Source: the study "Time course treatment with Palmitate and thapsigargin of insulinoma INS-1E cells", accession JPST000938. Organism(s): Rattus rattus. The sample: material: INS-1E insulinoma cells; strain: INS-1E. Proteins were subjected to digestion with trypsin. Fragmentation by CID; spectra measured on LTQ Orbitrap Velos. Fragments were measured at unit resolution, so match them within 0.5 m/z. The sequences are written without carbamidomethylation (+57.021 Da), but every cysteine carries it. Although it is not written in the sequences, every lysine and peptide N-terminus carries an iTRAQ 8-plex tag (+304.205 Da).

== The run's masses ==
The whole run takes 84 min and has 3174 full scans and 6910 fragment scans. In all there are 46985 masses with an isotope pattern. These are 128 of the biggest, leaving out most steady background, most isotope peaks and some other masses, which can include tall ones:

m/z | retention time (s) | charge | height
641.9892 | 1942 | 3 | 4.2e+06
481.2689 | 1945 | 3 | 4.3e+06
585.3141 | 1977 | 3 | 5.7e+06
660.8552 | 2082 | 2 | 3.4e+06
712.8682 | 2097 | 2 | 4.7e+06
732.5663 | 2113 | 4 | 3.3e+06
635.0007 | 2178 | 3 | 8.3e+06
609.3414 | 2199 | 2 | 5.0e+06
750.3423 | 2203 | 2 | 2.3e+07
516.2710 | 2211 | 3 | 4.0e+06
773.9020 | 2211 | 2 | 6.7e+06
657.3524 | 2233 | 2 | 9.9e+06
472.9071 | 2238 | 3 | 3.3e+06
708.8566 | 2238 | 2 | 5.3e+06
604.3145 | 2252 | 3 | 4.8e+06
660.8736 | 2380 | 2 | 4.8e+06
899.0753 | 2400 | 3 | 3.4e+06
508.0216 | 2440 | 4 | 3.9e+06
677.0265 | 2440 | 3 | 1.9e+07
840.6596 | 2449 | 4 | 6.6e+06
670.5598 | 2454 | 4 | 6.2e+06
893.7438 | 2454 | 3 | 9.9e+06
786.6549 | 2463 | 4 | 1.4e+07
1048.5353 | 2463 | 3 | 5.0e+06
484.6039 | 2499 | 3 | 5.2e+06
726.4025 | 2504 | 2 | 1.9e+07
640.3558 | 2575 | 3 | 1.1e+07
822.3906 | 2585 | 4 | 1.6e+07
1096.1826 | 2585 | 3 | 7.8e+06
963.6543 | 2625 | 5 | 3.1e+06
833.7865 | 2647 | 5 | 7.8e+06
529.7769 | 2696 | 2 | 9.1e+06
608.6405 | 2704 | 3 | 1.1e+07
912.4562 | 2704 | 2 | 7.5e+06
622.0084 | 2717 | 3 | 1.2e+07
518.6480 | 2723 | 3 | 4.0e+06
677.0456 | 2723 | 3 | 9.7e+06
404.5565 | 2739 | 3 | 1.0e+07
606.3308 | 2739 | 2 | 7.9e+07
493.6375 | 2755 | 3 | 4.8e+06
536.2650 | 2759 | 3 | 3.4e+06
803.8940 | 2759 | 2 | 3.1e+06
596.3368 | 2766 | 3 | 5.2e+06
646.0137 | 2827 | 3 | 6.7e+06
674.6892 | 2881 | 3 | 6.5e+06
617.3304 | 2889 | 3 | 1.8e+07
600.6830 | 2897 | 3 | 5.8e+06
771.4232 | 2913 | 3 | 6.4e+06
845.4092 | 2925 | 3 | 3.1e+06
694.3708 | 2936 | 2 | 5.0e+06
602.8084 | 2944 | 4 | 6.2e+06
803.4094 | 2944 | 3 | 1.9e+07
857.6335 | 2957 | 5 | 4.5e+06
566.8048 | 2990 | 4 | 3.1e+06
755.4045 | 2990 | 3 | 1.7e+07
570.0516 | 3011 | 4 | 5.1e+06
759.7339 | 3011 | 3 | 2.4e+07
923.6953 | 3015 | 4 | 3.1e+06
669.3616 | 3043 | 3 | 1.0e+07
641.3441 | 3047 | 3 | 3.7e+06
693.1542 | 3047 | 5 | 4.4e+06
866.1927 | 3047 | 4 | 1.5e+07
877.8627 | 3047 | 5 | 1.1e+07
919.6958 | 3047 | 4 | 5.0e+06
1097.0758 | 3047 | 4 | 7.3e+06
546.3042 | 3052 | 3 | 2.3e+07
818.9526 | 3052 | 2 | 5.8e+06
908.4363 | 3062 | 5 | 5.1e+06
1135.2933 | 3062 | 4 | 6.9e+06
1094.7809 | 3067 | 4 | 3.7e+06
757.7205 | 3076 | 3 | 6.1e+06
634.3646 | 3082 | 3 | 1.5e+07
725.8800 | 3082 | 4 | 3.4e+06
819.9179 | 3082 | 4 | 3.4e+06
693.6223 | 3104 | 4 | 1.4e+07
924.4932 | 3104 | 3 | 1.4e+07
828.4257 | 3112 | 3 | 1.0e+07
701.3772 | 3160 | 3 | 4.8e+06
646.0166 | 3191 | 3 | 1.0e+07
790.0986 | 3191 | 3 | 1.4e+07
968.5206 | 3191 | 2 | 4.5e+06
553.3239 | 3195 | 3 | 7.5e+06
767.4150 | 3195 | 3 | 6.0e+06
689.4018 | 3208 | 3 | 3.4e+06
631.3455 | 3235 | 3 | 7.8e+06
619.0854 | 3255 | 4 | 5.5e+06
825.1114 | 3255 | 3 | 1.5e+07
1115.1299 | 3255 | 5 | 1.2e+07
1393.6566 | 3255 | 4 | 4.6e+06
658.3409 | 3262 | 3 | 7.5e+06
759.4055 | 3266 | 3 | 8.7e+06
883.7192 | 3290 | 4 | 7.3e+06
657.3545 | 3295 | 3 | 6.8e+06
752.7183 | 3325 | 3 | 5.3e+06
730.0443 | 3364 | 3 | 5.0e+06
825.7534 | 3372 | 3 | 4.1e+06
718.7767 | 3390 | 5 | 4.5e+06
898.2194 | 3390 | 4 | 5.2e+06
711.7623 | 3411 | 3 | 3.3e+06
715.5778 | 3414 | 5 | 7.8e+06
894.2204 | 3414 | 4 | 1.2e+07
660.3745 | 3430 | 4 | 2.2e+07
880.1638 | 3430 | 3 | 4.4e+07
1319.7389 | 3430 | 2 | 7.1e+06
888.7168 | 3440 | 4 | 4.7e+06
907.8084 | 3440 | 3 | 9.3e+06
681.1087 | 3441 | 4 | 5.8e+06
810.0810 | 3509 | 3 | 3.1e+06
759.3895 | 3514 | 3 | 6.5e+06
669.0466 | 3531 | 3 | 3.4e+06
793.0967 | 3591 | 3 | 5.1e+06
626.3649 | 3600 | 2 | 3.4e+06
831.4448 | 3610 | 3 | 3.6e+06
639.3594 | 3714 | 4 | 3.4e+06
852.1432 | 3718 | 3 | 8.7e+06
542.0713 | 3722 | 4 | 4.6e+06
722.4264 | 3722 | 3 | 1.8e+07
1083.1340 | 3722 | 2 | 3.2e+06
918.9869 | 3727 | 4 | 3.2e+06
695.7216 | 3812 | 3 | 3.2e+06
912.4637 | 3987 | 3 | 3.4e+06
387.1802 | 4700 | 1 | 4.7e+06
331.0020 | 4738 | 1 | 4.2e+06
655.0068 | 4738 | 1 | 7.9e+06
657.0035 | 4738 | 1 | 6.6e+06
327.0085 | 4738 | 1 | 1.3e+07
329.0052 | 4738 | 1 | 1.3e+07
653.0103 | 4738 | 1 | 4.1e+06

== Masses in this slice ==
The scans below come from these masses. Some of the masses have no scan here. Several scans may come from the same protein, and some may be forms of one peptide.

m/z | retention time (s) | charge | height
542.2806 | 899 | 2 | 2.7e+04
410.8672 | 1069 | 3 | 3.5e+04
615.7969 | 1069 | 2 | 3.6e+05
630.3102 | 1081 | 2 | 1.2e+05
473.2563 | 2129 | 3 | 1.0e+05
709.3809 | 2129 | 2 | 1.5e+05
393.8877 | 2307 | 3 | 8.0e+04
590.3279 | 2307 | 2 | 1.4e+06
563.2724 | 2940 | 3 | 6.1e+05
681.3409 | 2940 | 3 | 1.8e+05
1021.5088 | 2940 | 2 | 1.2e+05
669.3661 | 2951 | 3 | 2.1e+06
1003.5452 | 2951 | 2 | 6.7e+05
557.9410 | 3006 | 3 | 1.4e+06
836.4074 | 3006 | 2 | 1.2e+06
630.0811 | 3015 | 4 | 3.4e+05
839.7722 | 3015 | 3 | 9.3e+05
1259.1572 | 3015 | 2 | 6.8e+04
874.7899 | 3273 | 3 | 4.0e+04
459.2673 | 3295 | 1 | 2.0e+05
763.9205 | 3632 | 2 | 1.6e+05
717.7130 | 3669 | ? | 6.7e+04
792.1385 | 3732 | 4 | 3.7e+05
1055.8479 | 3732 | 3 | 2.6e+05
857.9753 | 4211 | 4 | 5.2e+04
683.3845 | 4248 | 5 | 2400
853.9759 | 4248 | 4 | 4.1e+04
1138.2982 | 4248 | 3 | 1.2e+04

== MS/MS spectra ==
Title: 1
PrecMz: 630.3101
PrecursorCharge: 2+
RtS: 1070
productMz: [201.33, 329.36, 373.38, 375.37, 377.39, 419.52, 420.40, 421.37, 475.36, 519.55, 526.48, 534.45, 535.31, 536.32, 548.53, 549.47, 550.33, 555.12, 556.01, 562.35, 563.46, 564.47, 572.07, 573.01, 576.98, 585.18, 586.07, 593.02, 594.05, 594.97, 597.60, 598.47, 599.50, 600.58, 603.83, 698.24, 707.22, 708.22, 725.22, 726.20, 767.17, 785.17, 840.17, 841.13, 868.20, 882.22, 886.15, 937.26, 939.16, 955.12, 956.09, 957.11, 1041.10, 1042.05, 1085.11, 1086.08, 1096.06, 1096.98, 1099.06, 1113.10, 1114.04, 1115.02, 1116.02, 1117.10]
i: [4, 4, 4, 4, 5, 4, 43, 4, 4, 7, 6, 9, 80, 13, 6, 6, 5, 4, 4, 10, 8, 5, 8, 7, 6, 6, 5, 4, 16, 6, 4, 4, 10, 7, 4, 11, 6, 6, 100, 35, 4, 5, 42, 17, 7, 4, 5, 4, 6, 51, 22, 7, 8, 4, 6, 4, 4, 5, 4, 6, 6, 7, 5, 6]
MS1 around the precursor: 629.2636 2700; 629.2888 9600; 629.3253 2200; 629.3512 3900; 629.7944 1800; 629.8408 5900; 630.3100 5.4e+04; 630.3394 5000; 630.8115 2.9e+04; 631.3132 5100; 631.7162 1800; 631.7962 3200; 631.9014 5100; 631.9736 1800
Identified fragments: y5 at 562.35 | y6 at 725.22 | y7 at 840.17 | b2 at 535.31 | b3 at 698.24 | b4 at 785.17 | y6-H2O at 707.22 | b1 or y7^2 at 420.40 | b2 M+1 at 536.32 | y6 M+1 at 726.20 | y7 M+1 at 841.13
Plausible peptides:
- DDYSTAQR | 99%
Protein: PCI domain-containing protein 2 (Pcid2, A0ABK0LYJ9, Rattus norvegicus)

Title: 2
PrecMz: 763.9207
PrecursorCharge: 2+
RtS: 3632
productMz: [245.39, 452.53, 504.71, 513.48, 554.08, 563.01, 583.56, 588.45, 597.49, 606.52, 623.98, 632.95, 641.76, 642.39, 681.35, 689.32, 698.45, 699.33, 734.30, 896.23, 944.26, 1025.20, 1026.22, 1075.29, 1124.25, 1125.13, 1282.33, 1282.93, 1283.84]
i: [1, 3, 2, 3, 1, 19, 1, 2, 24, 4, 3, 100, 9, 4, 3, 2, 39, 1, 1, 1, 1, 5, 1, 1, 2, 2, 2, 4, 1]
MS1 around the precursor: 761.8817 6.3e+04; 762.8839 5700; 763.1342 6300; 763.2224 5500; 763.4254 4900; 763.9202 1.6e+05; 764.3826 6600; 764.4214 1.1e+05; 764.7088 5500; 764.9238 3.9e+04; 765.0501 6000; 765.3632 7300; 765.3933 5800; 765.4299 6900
Identified fragments: b3 at 681.35 | b6 at 896.23 | b7 at 1025.20 | b8 at 1124.25 | b10 at 1282.33 | b7 M+1 at 1026.22
Plausible peptides:
- FTQAGSEVSALL | 90%
Protein: ATP synthase F(1) complex catalytic subunit beta, mitochondrial (Atp5f1b, P10719, Rattus norvegicus)

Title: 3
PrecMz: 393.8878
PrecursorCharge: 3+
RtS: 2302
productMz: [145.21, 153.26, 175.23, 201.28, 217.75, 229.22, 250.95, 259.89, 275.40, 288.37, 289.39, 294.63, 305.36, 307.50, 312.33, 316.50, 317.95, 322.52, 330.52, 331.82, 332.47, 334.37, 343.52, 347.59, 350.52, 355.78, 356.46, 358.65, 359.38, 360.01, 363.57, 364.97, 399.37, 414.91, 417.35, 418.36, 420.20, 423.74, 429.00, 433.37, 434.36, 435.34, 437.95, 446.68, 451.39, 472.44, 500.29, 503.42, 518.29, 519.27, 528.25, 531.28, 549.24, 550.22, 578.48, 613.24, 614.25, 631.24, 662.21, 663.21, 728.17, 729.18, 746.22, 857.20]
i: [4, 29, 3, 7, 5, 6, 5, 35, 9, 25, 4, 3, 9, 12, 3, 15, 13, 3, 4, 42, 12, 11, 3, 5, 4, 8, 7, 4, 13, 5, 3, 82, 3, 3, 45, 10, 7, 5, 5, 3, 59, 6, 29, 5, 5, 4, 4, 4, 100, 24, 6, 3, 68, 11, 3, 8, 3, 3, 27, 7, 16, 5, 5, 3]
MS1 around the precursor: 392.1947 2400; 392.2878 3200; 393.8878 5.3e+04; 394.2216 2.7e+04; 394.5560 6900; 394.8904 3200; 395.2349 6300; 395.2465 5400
Identified fragments: y1 at 175.23 | y2 at 288.37 | y3 at 417.35 | y4 at 518.29 | y4^2 at 259.89 | y5^2 at 316.50 | b1 at 434.36 | b2 at 549.24 | b2^2 at 275.40 | b3 at 662.21 | b3^2 at 331.82 | y3-H2O at 399.37 | y6-H2O^2 at 364.97 | b2-H2O at 531.28 | b5-H2O^2 at 437.95 | y3 M+1 at 418.36 | b1 M+1 at 435.34 | y4 M+1 at 519.27 | b2 M+1 at 550.22 | b3 M+1 at 663.21
Plausible peptides:
- EDLTEIR | 99%
Protein: Large ribosomal subunit protein uL10 (Rplp0, P19945, Rattus norvegicus)

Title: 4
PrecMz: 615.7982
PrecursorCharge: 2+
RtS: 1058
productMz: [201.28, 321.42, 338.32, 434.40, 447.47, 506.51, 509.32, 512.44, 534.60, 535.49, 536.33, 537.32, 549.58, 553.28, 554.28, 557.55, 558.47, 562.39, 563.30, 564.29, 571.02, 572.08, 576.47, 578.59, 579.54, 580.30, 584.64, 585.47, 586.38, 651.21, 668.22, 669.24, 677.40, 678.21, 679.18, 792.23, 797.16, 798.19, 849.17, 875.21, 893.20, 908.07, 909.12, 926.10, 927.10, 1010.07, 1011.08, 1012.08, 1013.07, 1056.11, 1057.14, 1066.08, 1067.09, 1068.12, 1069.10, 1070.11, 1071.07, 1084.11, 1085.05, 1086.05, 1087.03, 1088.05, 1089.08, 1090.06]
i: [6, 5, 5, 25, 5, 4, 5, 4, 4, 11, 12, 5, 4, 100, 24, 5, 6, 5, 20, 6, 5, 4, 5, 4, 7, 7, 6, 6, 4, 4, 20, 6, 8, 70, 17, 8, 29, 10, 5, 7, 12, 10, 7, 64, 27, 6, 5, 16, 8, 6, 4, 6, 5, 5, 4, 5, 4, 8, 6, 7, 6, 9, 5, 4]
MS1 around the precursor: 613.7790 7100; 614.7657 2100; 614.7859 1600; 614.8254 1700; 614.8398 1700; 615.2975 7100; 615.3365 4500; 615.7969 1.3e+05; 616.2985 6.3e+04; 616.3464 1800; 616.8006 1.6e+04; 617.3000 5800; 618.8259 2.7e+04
Identified fragments: y4 at 553.28 | y5 at 668.22 | y6 at 797.16 | b1 at 434.40 | b2 at 563.30 | b3 at 678.21 | b4 at 792.23 | b5 at 893.20 | y5-NH3 at 651.21 | b5-H2O at 875.21 | y4 M+1 at 554.28 | b2 M+1 at 564.29 | y5 M+1 at 669.24 | b3 M+1 at 679.18 | y6 M+1 at 798.19
Plausible peptides:
- EEDNTYR | 99%
Protein: AP-1 complex subunit gamma (Ap1g1, A0A8I5Y697, Rattus norvegicus)

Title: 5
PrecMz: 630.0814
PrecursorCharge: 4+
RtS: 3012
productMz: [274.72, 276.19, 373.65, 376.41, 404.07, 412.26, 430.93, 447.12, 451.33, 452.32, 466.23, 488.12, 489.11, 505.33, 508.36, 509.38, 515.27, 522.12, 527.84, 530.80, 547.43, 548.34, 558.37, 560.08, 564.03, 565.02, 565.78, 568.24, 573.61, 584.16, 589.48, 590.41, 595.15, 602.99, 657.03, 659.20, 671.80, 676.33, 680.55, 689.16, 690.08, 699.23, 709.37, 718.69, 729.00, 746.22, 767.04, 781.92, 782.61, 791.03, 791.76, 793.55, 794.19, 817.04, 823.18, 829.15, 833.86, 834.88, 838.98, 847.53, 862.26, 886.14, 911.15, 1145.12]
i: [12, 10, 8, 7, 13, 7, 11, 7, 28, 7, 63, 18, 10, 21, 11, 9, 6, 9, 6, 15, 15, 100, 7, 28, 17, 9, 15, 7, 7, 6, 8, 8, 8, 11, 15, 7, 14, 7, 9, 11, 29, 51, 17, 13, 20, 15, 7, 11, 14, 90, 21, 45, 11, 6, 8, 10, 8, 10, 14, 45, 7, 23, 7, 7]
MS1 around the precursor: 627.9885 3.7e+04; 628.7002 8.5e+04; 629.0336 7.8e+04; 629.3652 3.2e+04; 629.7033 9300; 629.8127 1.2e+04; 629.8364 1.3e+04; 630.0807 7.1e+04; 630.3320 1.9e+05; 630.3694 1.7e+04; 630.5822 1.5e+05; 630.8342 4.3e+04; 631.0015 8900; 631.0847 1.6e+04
Identified fragments: y1 at 451.33 | y2 at 548.34 | y2^2 at 274.72 | y3 at 676.33 | y4^2 at 412.26 | y8^2 at 671.80 | y10^2 at 793.55 | b1 at 376.41 | b2 at 505.33 | b6^2 at 466.23 | b11^2 at 791.03 | b12^2 at 847.53 | b11-H2O^2 at 782.61 | b12-H2O^2 at 838.98 | a3 or y7^2 at 590.41 | y1 M+1 at 452.32
Plausible peptides:
- AEIQNAEDYNEIFQPK | 99%
Protein: Katanin p80 WD40 repeat-containing subunit B1 (Katnb1, A0A0G2JX20, Rattus norvegicus)

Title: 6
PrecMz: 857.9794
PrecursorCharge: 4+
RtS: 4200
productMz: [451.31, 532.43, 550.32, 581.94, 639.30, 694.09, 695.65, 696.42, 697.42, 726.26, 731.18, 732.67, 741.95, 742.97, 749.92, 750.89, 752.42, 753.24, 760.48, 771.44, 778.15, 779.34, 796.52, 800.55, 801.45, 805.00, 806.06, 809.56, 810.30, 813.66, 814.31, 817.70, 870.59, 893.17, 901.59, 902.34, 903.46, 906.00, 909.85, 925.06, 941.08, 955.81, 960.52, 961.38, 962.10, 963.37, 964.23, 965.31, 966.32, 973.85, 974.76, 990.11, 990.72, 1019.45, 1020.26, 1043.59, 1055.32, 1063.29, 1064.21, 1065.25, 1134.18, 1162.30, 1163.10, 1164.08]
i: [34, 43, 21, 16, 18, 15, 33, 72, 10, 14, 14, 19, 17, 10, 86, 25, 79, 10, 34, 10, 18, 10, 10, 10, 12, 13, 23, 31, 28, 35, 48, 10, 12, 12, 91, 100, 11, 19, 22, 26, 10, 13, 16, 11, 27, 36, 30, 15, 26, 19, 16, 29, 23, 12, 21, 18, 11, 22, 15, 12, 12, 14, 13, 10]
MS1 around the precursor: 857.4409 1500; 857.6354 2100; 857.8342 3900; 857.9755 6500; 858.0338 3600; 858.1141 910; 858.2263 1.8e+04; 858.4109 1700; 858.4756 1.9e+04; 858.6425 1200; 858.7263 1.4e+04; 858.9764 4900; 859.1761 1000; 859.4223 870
Identified fragments: y1 at 451.31 | y2 at 550.32 | y4 at 778.15 | y6 at 1055.32 | y10^2 at 749.92 | y13^2 at 906.00 | y14^2 at 963.37 | y17^2 at 1134.18 | b13^2 at 809.56 | b15^2 at 902.34 | y4 M+1 at 779.34
Plausible peptides:
- TISSSLAVVDLIDAIQP(ox)GCINYDLVK | 35%
Protein: Plastin-3 (Pls3, Q63598, Rattus norvegicus), if the peptide is right

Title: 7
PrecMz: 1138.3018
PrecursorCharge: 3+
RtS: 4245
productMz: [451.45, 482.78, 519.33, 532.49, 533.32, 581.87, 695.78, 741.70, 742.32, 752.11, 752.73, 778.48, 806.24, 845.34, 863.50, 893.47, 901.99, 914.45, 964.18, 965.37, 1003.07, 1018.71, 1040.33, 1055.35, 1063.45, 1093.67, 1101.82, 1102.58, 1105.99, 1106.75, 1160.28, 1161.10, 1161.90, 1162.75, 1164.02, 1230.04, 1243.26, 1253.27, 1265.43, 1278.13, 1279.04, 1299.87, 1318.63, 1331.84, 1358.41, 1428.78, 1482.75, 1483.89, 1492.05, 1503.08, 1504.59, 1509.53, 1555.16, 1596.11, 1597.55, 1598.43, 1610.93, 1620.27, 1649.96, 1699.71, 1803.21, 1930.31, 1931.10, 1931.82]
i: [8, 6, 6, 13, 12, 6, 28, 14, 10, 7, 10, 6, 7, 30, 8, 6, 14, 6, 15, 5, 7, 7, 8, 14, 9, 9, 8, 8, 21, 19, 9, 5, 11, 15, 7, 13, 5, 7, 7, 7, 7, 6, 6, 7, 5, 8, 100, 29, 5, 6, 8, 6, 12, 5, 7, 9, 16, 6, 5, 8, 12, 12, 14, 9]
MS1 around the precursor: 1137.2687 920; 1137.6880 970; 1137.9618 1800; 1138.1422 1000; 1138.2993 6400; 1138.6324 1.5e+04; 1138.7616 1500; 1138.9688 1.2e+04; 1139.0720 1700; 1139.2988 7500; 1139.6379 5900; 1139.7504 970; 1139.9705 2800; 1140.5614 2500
Identified fragments: y1 at 451.45 | y4 at 778.48 | y6 at 1055.35 | y10 at 1482.75 | y10^2 at 742.32 | y11 at 1610.93 | y11^2 at 806.24 | y25^2 at 1504.59 | b2 at 519.33 | b6 at 893.47 | b8 at 1063.45 | b9 at 1162.75 | b12^2 at 752.73 | b14^2 at 845.34 | b15 at 1803.21 | b15^2 at 901.99 | y15-H2O^2 at 1003.07 | b8^2 or y2-H2O at 532.49 | y10 M+1 at 1483.89
Plausible peptides:
- TISSSLAVVDLIDAIQPGCINYDLVK | 90%
Protein: Plastin-3 (Pls3, Q63598, Rattus norvegicus)

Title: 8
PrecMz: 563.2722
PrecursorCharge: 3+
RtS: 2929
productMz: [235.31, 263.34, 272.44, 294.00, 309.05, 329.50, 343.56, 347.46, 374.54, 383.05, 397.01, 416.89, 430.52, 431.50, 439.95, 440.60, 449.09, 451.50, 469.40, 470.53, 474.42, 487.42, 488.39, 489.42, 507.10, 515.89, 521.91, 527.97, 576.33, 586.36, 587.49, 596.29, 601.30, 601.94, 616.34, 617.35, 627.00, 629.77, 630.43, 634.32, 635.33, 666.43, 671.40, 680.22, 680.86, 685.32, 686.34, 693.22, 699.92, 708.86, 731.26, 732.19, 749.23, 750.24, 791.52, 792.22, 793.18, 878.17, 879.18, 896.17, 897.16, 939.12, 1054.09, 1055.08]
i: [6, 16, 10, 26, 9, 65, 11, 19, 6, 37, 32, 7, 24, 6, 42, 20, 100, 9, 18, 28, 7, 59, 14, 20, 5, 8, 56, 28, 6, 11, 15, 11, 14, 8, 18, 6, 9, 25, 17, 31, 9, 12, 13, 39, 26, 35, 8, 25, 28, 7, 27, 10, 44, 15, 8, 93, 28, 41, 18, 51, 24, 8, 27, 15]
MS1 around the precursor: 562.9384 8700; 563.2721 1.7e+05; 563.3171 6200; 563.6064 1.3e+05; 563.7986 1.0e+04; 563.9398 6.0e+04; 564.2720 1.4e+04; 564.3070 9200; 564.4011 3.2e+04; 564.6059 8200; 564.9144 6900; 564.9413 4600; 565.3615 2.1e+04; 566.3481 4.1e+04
Identified fragments: y5 at 487.42 | y6 at 634.32 | y7 at 749.23 | y8 at 896.17 | y8^2 at 449.09 | b3 at 693.22 | b4 at 792.22 | b5 at 939.12 | b6^2 at 527.97 | b7^2 at 601.30 | b8^2 at 629.77 | b9^2 at 680.22 | b10^2 at 708.86 | b9-H2O^2 at 671.40 | b10-H2O^2 at 699.92 | y5 M+1 at 488.39 | y6 M+1 at 635.33 | y7 M+1 at 750.24 | b4 M+1 at 793.18 | y8 M+1 at 897.16
Plausible peptides:
- CDP(ox)VFDFGTGPR | 65%
Protein: Eukaryotic translation initiation factor 2A (Eif2a, A0A8I6GH40, Rattus norvegicus), if the peptide is right

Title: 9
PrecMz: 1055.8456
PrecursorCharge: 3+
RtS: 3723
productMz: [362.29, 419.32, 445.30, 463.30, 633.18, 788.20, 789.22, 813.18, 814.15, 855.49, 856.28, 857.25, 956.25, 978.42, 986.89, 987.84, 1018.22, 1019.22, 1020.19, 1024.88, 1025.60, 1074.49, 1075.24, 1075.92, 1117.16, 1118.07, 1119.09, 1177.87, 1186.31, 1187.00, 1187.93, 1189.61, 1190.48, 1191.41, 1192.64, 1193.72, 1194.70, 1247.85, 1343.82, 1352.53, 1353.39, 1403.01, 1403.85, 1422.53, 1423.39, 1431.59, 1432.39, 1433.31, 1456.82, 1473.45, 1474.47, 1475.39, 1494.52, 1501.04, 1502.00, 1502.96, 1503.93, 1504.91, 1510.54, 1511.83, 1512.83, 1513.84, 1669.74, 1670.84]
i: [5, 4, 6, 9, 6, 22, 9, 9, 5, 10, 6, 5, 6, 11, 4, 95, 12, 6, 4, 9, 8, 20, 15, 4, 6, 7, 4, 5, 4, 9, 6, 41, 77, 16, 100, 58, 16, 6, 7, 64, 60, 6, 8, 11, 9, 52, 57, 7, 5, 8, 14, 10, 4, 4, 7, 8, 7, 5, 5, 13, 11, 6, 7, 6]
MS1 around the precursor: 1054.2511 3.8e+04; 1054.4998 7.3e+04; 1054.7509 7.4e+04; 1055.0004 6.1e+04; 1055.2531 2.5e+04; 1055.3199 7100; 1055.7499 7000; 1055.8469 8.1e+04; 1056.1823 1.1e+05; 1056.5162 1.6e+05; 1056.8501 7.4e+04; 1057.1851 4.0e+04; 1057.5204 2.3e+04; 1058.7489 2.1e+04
Identified fragments: y6 at 813.18 | y9 at 1192.64 | y13^2 at 855.49 | y16^2 at 1024.88 | y17^2 at 1074.49 | y19^2 at 1189.61 | y22^2 at 1352.53 | b2 at 463.30 | b5 at 788.20 | b7 at 1018.22 | b15^2 at 987.84 | b21^2 at 1432.39 | y5-NH3 at 633.18 | b15-H2O^2 at 978.42 | b5 M+1 at 789.22 | y6 M+1 at 814.15 | b7 M+1 at 1019.22 | y9 M+1 at 1193.72
Plausible peptides:
- GTPLDTEVPLERVFDYSEYW(diox)EGAR | 40%
Protein: Pyruvate carboxylase, mitochondrial (Pc, P52873, Rattus norvegicus), if the peptide is right

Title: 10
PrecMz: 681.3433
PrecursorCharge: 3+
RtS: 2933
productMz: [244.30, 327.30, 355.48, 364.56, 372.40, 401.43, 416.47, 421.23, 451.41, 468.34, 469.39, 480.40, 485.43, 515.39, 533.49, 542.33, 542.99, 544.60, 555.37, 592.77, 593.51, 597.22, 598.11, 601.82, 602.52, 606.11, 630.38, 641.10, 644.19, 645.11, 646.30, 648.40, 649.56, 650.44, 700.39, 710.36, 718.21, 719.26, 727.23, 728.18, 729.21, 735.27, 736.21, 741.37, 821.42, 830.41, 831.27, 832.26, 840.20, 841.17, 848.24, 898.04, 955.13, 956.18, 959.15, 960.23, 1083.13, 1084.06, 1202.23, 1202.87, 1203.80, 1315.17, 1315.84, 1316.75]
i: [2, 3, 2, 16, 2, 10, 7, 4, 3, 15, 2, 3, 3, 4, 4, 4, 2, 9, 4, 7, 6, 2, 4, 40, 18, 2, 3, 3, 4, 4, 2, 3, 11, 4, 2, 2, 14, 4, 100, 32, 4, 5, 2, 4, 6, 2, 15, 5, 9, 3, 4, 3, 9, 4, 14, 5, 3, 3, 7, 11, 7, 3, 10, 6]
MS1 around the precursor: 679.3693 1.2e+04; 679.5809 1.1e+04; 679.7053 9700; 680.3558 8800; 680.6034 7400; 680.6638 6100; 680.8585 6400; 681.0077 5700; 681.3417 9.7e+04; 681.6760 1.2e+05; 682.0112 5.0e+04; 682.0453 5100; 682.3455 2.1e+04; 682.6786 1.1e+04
Identified fragments: y6 at 727.23 | y6^2 at 364.56 | y7 at 840.20 | y8 at 955.13 | y9^2 at 542.33 | y10^2 at 606.11 | b1 at 468.34 | b3 at 718.21 | b4 at 831.27 | b5 at 959.15 | b7^2 at 601.82 | b11^2 at 821.42 | b1 M+1 at 469.39 | b3 M+1 at 719.26 | y6 M+1 at 728.18 | b4 M+1 at 832.26 | y7 M+1 at 841.17 | y8 M+1 at 956.18 | b5 M+1 at 960.23
Plausible peptides:
- YSYLQQDLPDNPER | 99%
Protein: RING-type E3 ubiquitin transferase (Trim27, A0A0G2K8V4, Rattus norvegicus)

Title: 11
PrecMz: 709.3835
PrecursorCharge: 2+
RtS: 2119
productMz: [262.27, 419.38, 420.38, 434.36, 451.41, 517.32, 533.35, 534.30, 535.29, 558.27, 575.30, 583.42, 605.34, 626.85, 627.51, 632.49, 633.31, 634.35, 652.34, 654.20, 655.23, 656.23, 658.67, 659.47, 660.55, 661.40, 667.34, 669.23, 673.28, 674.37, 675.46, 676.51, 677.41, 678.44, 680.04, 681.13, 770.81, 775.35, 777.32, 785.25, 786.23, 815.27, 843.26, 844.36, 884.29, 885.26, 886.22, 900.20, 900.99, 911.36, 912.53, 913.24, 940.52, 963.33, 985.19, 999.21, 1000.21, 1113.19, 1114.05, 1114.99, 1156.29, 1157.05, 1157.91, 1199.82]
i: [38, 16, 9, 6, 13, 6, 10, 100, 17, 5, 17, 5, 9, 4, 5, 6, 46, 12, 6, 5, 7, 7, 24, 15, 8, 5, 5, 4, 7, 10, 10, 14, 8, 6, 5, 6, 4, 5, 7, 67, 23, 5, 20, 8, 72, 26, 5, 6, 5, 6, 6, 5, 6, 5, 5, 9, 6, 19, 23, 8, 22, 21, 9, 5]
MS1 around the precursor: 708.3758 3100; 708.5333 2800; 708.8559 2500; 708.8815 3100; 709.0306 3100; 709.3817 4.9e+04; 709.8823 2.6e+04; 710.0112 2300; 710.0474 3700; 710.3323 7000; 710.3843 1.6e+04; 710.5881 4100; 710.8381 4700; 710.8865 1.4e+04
Identified fragments: y2 at 262.27 | y5 at 575.30 | y7 at 785.25 | y8 at 884.29 | b1 at 419.38 | b2 at 534.30 | b3 at 633.31 | b5 at 843.26 | b6 at 940.52 | y5-NH3 at 558.27 | b2-NH3 at 517.32 | a3 at 605.34 | b2 M+1 at 535.29 | b3 M+1 at 634.35 | y7 M+1 at 786.23 | b5 M+1 at 844.36 | y8 M+1 at 885.26
Plausible peptides:
- NDVPLPTDSR | 99%
Protein: Junctional adhesion molecule C (Jam3, Q68FQ2, Rattus norvegicus)

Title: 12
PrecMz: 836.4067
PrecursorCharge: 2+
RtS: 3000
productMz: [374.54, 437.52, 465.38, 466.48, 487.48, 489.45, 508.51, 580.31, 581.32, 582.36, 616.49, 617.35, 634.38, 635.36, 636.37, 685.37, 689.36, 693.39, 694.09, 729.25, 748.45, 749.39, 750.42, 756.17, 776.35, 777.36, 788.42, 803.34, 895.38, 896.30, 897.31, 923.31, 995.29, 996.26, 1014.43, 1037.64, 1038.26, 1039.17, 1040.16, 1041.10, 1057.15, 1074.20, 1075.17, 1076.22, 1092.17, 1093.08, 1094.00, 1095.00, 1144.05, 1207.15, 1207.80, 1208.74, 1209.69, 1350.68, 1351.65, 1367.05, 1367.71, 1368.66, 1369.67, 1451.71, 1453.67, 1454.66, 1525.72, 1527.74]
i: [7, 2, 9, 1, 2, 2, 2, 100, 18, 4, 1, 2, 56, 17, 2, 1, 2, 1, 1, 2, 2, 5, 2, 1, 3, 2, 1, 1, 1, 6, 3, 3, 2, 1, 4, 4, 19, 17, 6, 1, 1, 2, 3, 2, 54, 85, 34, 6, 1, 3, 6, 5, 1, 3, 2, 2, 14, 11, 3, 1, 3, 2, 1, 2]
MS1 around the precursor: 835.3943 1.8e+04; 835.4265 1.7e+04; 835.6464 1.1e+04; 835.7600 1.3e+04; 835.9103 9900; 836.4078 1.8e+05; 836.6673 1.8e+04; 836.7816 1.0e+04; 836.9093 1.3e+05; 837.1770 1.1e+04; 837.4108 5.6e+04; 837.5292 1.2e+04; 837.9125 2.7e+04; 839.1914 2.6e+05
Identified fragments: y5 at 487.48 | y6 at 634.38 | y7 at 749.39 | y8 at 896.30 | y11 at 1207.80 | b1 at 465.38 | b2 at 580.31 | b4 at 776.35 | b5 at 923.31 | b6 at 1038.26 | a4 at 748.45 | b1 M+1 at 466.48 | b2 M+1 at 581.32 | y6 M+1 at 635.36 | y7 M+1 at 750.42 | b4 M+1 at 777.36 | y8 M+1 at 897.31 | y11 M+1 at 1208.74
Plausible peptides:
- CDPVFDFGTGPR | 99%
Protein: Eukaryotic translation initiation factor 2A (Eif2a, A0A8I6GH40, Rattus norvegicus)

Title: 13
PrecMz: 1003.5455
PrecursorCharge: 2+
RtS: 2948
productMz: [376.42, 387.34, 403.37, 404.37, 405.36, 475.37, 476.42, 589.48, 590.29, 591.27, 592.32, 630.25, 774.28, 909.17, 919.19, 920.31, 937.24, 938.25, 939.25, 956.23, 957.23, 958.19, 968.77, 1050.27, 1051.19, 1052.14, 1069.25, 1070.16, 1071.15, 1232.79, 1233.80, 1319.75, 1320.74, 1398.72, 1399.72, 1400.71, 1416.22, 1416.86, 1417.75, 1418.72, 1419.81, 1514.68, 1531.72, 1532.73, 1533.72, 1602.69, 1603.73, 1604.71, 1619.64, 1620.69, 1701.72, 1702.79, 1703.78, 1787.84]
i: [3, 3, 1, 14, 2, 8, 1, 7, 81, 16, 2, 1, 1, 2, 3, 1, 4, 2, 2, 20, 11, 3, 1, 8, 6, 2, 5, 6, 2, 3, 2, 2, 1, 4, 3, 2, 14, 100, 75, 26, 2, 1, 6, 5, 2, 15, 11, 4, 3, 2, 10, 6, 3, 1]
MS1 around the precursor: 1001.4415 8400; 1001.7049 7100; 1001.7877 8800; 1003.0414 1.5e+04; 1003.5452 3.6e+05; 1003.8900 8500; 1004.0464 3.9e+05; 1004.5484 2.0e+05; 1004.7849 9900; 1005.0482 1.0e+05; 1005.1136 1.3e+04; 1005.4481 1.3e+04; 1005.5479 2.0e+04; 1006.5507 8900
Identified fragments: y3 at 387.34 | y5 at 630.25 | y8 at 956.23 | y10 at 1232.79 | y11 at 1319.75 | y12 at 1416.86 | y13 at 1531.72 | y14 at 1602.69 | b1 at 404.37 | b2 at 475.37 | b3 at 590.29 | b6 at 937.24 | b7 at 1050.27 | b12 at 1619.64 | y12-H2O at 1398.72 | b13-NH3 at 1701.72 | a1 at 376.42 | b1 M+1 at 405.36 | b2 M+1 at 476.42 | b3 M+1 at 591.27 | b6 M+1 at 938.25 | y8 M+1 at 957.23 | b7 M+1 at 1051.19 | y10 M+1 at 1233.80 | y11 M+1 at 1320.74 | y12 M+1 at 1417.75 | y13 M+1 at 1532.73 | y14 M+1 at 1603.73 | b12 M+1 at 1620.69 | b13-NH3 M+1 at 1702.79
Plausible peptides:
- VADPSYLPTQQDVLR | 99%
Protein: Guanine nucleotide-binding protein G(q) subunit alpha (Gnaq, P82471, Rattus norvegicus)

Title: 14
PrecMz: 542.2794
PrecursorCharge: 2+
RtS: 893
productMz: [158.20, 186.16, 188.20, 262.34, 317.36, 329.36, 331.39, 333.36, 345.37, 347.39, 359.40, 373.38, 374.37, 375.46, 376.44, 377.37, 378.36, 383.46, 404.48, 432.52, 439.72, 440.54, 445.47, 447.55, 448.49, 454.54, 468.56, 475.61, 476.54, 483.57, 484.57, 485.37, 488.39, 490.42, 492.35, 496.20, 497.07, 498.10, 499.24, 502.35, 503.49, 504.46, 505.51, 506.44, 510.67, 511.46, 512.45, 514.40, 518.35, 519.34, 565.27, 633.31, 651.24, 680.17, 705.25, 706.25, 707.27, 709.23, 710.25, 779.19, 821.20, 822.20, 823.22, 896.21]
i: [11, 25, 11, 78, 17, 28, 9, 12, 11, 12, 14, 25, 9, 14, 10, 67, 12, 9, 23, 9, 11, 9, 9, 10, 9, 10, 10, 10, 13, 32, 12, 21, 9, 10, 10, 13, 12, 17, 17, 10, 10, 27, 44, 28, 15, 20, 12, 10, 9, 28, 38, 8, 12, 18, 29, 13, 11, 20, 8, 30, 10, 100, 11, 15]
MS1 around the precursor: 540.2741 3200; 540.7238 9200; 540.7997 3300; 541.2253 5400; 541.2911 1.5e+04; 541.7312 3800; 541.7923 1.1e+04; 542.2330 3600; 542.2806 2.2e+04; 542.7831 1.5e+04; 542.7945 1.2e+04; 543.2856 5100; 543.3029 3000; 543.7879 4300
Identified fragments: none
Plausible peptides: no reliable match

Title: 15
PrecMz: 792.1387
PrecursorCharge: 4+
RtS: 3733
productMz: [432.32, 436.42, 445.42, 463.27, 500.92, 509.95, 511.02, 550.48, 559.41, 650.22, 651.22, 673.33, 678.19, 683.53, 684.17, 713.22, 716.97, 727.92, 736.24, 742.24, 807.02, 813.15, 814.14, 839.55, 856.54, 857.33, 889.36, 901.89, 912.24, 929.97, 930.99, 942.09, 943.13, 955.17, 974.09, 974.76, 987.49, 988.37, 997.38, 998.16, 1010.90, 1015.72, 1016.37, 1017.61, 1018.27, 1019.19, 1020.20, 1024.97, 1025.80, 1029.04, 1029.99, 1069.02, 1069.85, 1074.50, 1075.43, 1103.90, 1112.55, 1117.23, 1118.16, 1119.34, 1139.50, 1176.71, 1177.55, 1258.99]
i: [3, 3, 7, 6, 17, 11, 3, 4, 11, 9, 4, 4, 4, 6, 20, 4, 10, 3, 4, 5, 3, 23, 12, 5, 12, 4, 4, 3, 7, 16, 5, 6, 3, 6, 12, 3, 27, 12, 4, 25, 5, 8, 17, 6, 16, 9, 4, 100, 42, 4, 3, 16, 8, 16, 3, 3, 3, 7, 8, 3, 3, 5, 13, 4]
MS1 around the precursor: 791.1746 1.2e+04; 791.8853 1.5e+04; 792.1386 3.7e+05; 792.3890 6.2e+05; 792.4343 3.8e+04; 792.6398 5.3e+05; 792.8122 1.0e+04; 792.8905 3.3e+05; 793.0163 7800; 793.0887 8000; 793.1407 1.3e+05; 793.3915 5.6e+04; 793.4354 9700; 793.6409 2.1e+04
Identified fragments: y5 at 650.22 | y6 at 813.15 | y16^2 at 1024.97 | y17^2 at 1074.50 | y17^3 at 716.97 | b2 at 463.27 | b4 at 673.33 | b6 at 889.36 | b7 at 1018.27 | b8^2 at 559.41 | b12^2 at 807.02 | b13^2 at 856.54 | b14^2 at 929.97 | b15^2 at 987.49 | b16^2 at 1069.02 | b17^2 at 1112.55 | b18^2 at 1177.55 | y16-NH3^2 or y16-H2O^2 at 1016.37 | y5 M+1 at 651.22 | y6 M+1 at 814.14 | b7 M+1 at 1019.19
Plausible peptides:
- GTPLDTEVPLERVFDYSEYW(diox)EGAR | 85%
Protein: Pyruvate carboxylase, mitochondrial (Pc, P52873, Rattus norvegicus)

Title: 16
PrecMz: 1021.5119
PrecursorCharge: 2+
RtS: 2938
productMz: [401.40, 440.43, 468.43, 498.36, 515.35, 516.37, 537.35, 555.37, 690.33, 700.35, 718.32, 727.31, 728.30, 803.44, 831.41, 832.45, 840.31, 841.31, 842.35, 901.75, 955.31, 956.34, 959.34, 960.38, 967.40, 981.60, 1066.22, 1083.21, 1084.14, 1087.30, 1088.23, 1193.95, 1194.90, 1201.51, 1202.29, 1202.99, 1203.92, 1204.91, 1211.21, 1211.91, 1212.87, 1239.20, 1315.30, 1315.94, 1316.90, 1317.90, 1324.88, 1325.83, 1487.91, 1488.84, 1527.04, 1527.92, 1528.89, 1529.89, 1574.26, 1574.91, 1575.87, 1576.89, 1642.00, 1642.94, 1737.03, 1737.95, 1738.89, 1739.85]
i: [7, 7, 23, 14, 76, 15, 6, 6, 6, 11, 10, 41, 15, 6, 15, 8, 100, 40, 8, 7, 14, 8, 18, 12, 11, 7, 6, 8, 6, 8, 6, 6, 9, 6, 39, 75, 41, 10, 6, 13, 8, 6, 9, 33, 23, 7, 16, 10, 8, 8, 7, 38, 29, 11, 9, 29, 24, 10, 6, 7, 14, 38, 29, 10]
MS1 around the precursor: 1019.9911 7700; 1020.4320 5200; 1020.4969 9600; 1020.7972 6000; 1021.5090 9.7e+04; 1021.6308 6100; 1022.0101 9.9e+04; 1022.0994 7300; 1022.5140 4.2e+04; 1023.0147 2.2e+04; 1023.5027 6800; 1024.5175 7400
The same neutral mass as scan 10, at another charge and at about the same time. The peaks in common include that scan's b1, b3, b4, b5, y6, y7 and y8.
Identified fragments: y3 at 401.40 | y4 at 515.35 | y6 at 727.31 | y7 at 840.31 | y8 at 955.31 | y11 at 1324.88 | y12 at 1487.91 | y13 at 1574.91 | b1 at 468.43 | b2 at 555.37 | b3 at 718.32 | b4 at 831.41 | b5 at 959.34 | b8 at 1315.94 | b10 at 1527.92 | b11 at 1642.00 | y4-NH3 at 498.36 | b2-H2O at 537.35 | b3-H2O at 700.35 | a1 at 440.43 | a3 at 690.33 | a4 at 803.44 | y4 M+1 at 516.37 | y6 M+1 at 728.30 | b4 M+1 at 832.45 | y7 M+1 at 841.31 | y8 M+1 at 956.34 | b5 M+1 at 960.38 | b8 M+1 at 1316.90 | y11 M+1 at 1325.83 | y12 M+1 at 1488.84 | b10 M+1 at 1528.89 | y13 M+1 at 1575.87 | b11 M+1 at 1642.94
Plausible peptides:
- YSYLQQDLPDNPER | 99%
Protein: RING-type E3 ubiquitin transferase (Trim27, A0A0G2K8V4, Rattus norvegicus)

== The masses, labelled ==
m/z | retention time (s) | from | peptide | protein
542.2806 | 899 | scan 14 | no label | -
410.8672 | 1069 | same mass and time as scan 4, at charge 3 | EEDNTYR | Ap1g1
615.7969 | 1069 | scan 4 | EEDNTYR | Ap1g1
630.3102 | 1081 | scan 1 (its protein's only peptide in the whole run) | DDYSTAQR | Pcid2 (rests on one peptide)
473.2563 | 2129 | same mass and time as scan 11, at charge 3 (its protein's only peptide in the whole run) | NDVPLPTDSR | Jam3 (rests on one peptide)
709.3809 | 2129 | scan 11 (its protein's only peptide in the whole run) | NDVPLPTDSR | Jam3 (rests on one peptide)
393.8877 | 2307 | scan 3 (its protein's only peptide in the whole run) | EDLTEIR | Rplp0 (rests on one peptide)
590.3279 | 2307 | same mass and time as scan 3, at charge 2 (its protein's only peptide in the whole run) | EDLTEIR | Rplp0 (rests on one peptide)
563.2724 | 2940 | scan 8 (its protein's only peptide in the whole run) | CDP(ox)VFDFGTGPR (uncertain) | Eif2a, if the peptide is right (rests on one peptide)
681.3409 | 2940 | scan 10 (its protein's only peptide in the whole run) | YSYLQQDLPDNPER | Trim27 (rests on one peptide)
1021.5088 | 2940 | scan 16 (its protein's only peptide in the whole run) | YSYLQQDLPDNPER | Trim27 (rests on one peptide)
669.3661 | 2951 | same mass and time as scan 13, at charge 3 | VADPSYLPTQQDVLR | Gnaq
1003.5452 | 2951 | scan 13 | VADPSYLPTQQDVLR | Gnaq
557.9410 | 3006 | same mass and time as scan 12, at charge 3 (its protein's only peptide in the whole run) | CDPVFDFGTGPR | Eif2a (rests on one peptide)
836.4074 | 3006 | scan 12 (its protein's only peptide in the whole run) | CDPVFDFGTGPR | Eif2a (rests on one peptide)
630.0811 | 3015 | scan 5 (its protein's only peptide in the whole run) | AEIQNAEDYNEIFQPK | Katnb1 (rests on one peptide)
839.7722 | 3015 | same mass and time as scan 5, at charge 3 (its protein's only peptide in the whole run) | AEIQNAEDYNEIFQPK | Katnb1 (rests on one peptide)
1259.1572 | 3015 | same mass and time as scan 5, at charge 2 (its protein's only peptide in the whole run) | AEIQNAEDYNEIFQPK | Katnb1 (rests on one peptide)
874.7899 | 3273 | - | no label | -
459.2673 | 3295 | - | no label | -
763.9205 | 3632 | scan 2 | FTQAGSEVSALL | Atp5f1b
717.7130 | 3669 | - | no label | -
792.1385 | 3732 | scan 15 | GTPLDTEVPLERVFDYSEYW(diox)EGAR | Pc
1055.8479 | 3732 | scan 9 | GTPLDTEVPLERVFDYSEYW(diox)EGAR (only a guess) | Pc, if the peptide is right
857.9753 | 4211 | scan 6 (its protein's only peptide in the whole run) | TISSSLAVVDLIDAIQP(ox)GCINYDLVK (only a guess) | Pls3, if the peptide is right (rests on one peptide)
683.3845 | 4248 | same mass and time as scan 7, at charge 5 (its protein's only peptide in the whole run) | TISSSLAVVDLIDAIQPGCINYDLVK | Pls3 (rests on one peptide)
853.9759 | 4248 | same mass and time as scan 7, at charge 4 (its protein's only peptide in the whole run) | TISSSLAVVDLIDAIQPGCINYDLVK | Pls3 (rests on one peptide)
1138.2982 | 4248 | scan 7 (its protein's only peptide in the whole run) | TISSSLAVVDLIDAIQPGCINYDLVK | Pls3 (rests on one peptide)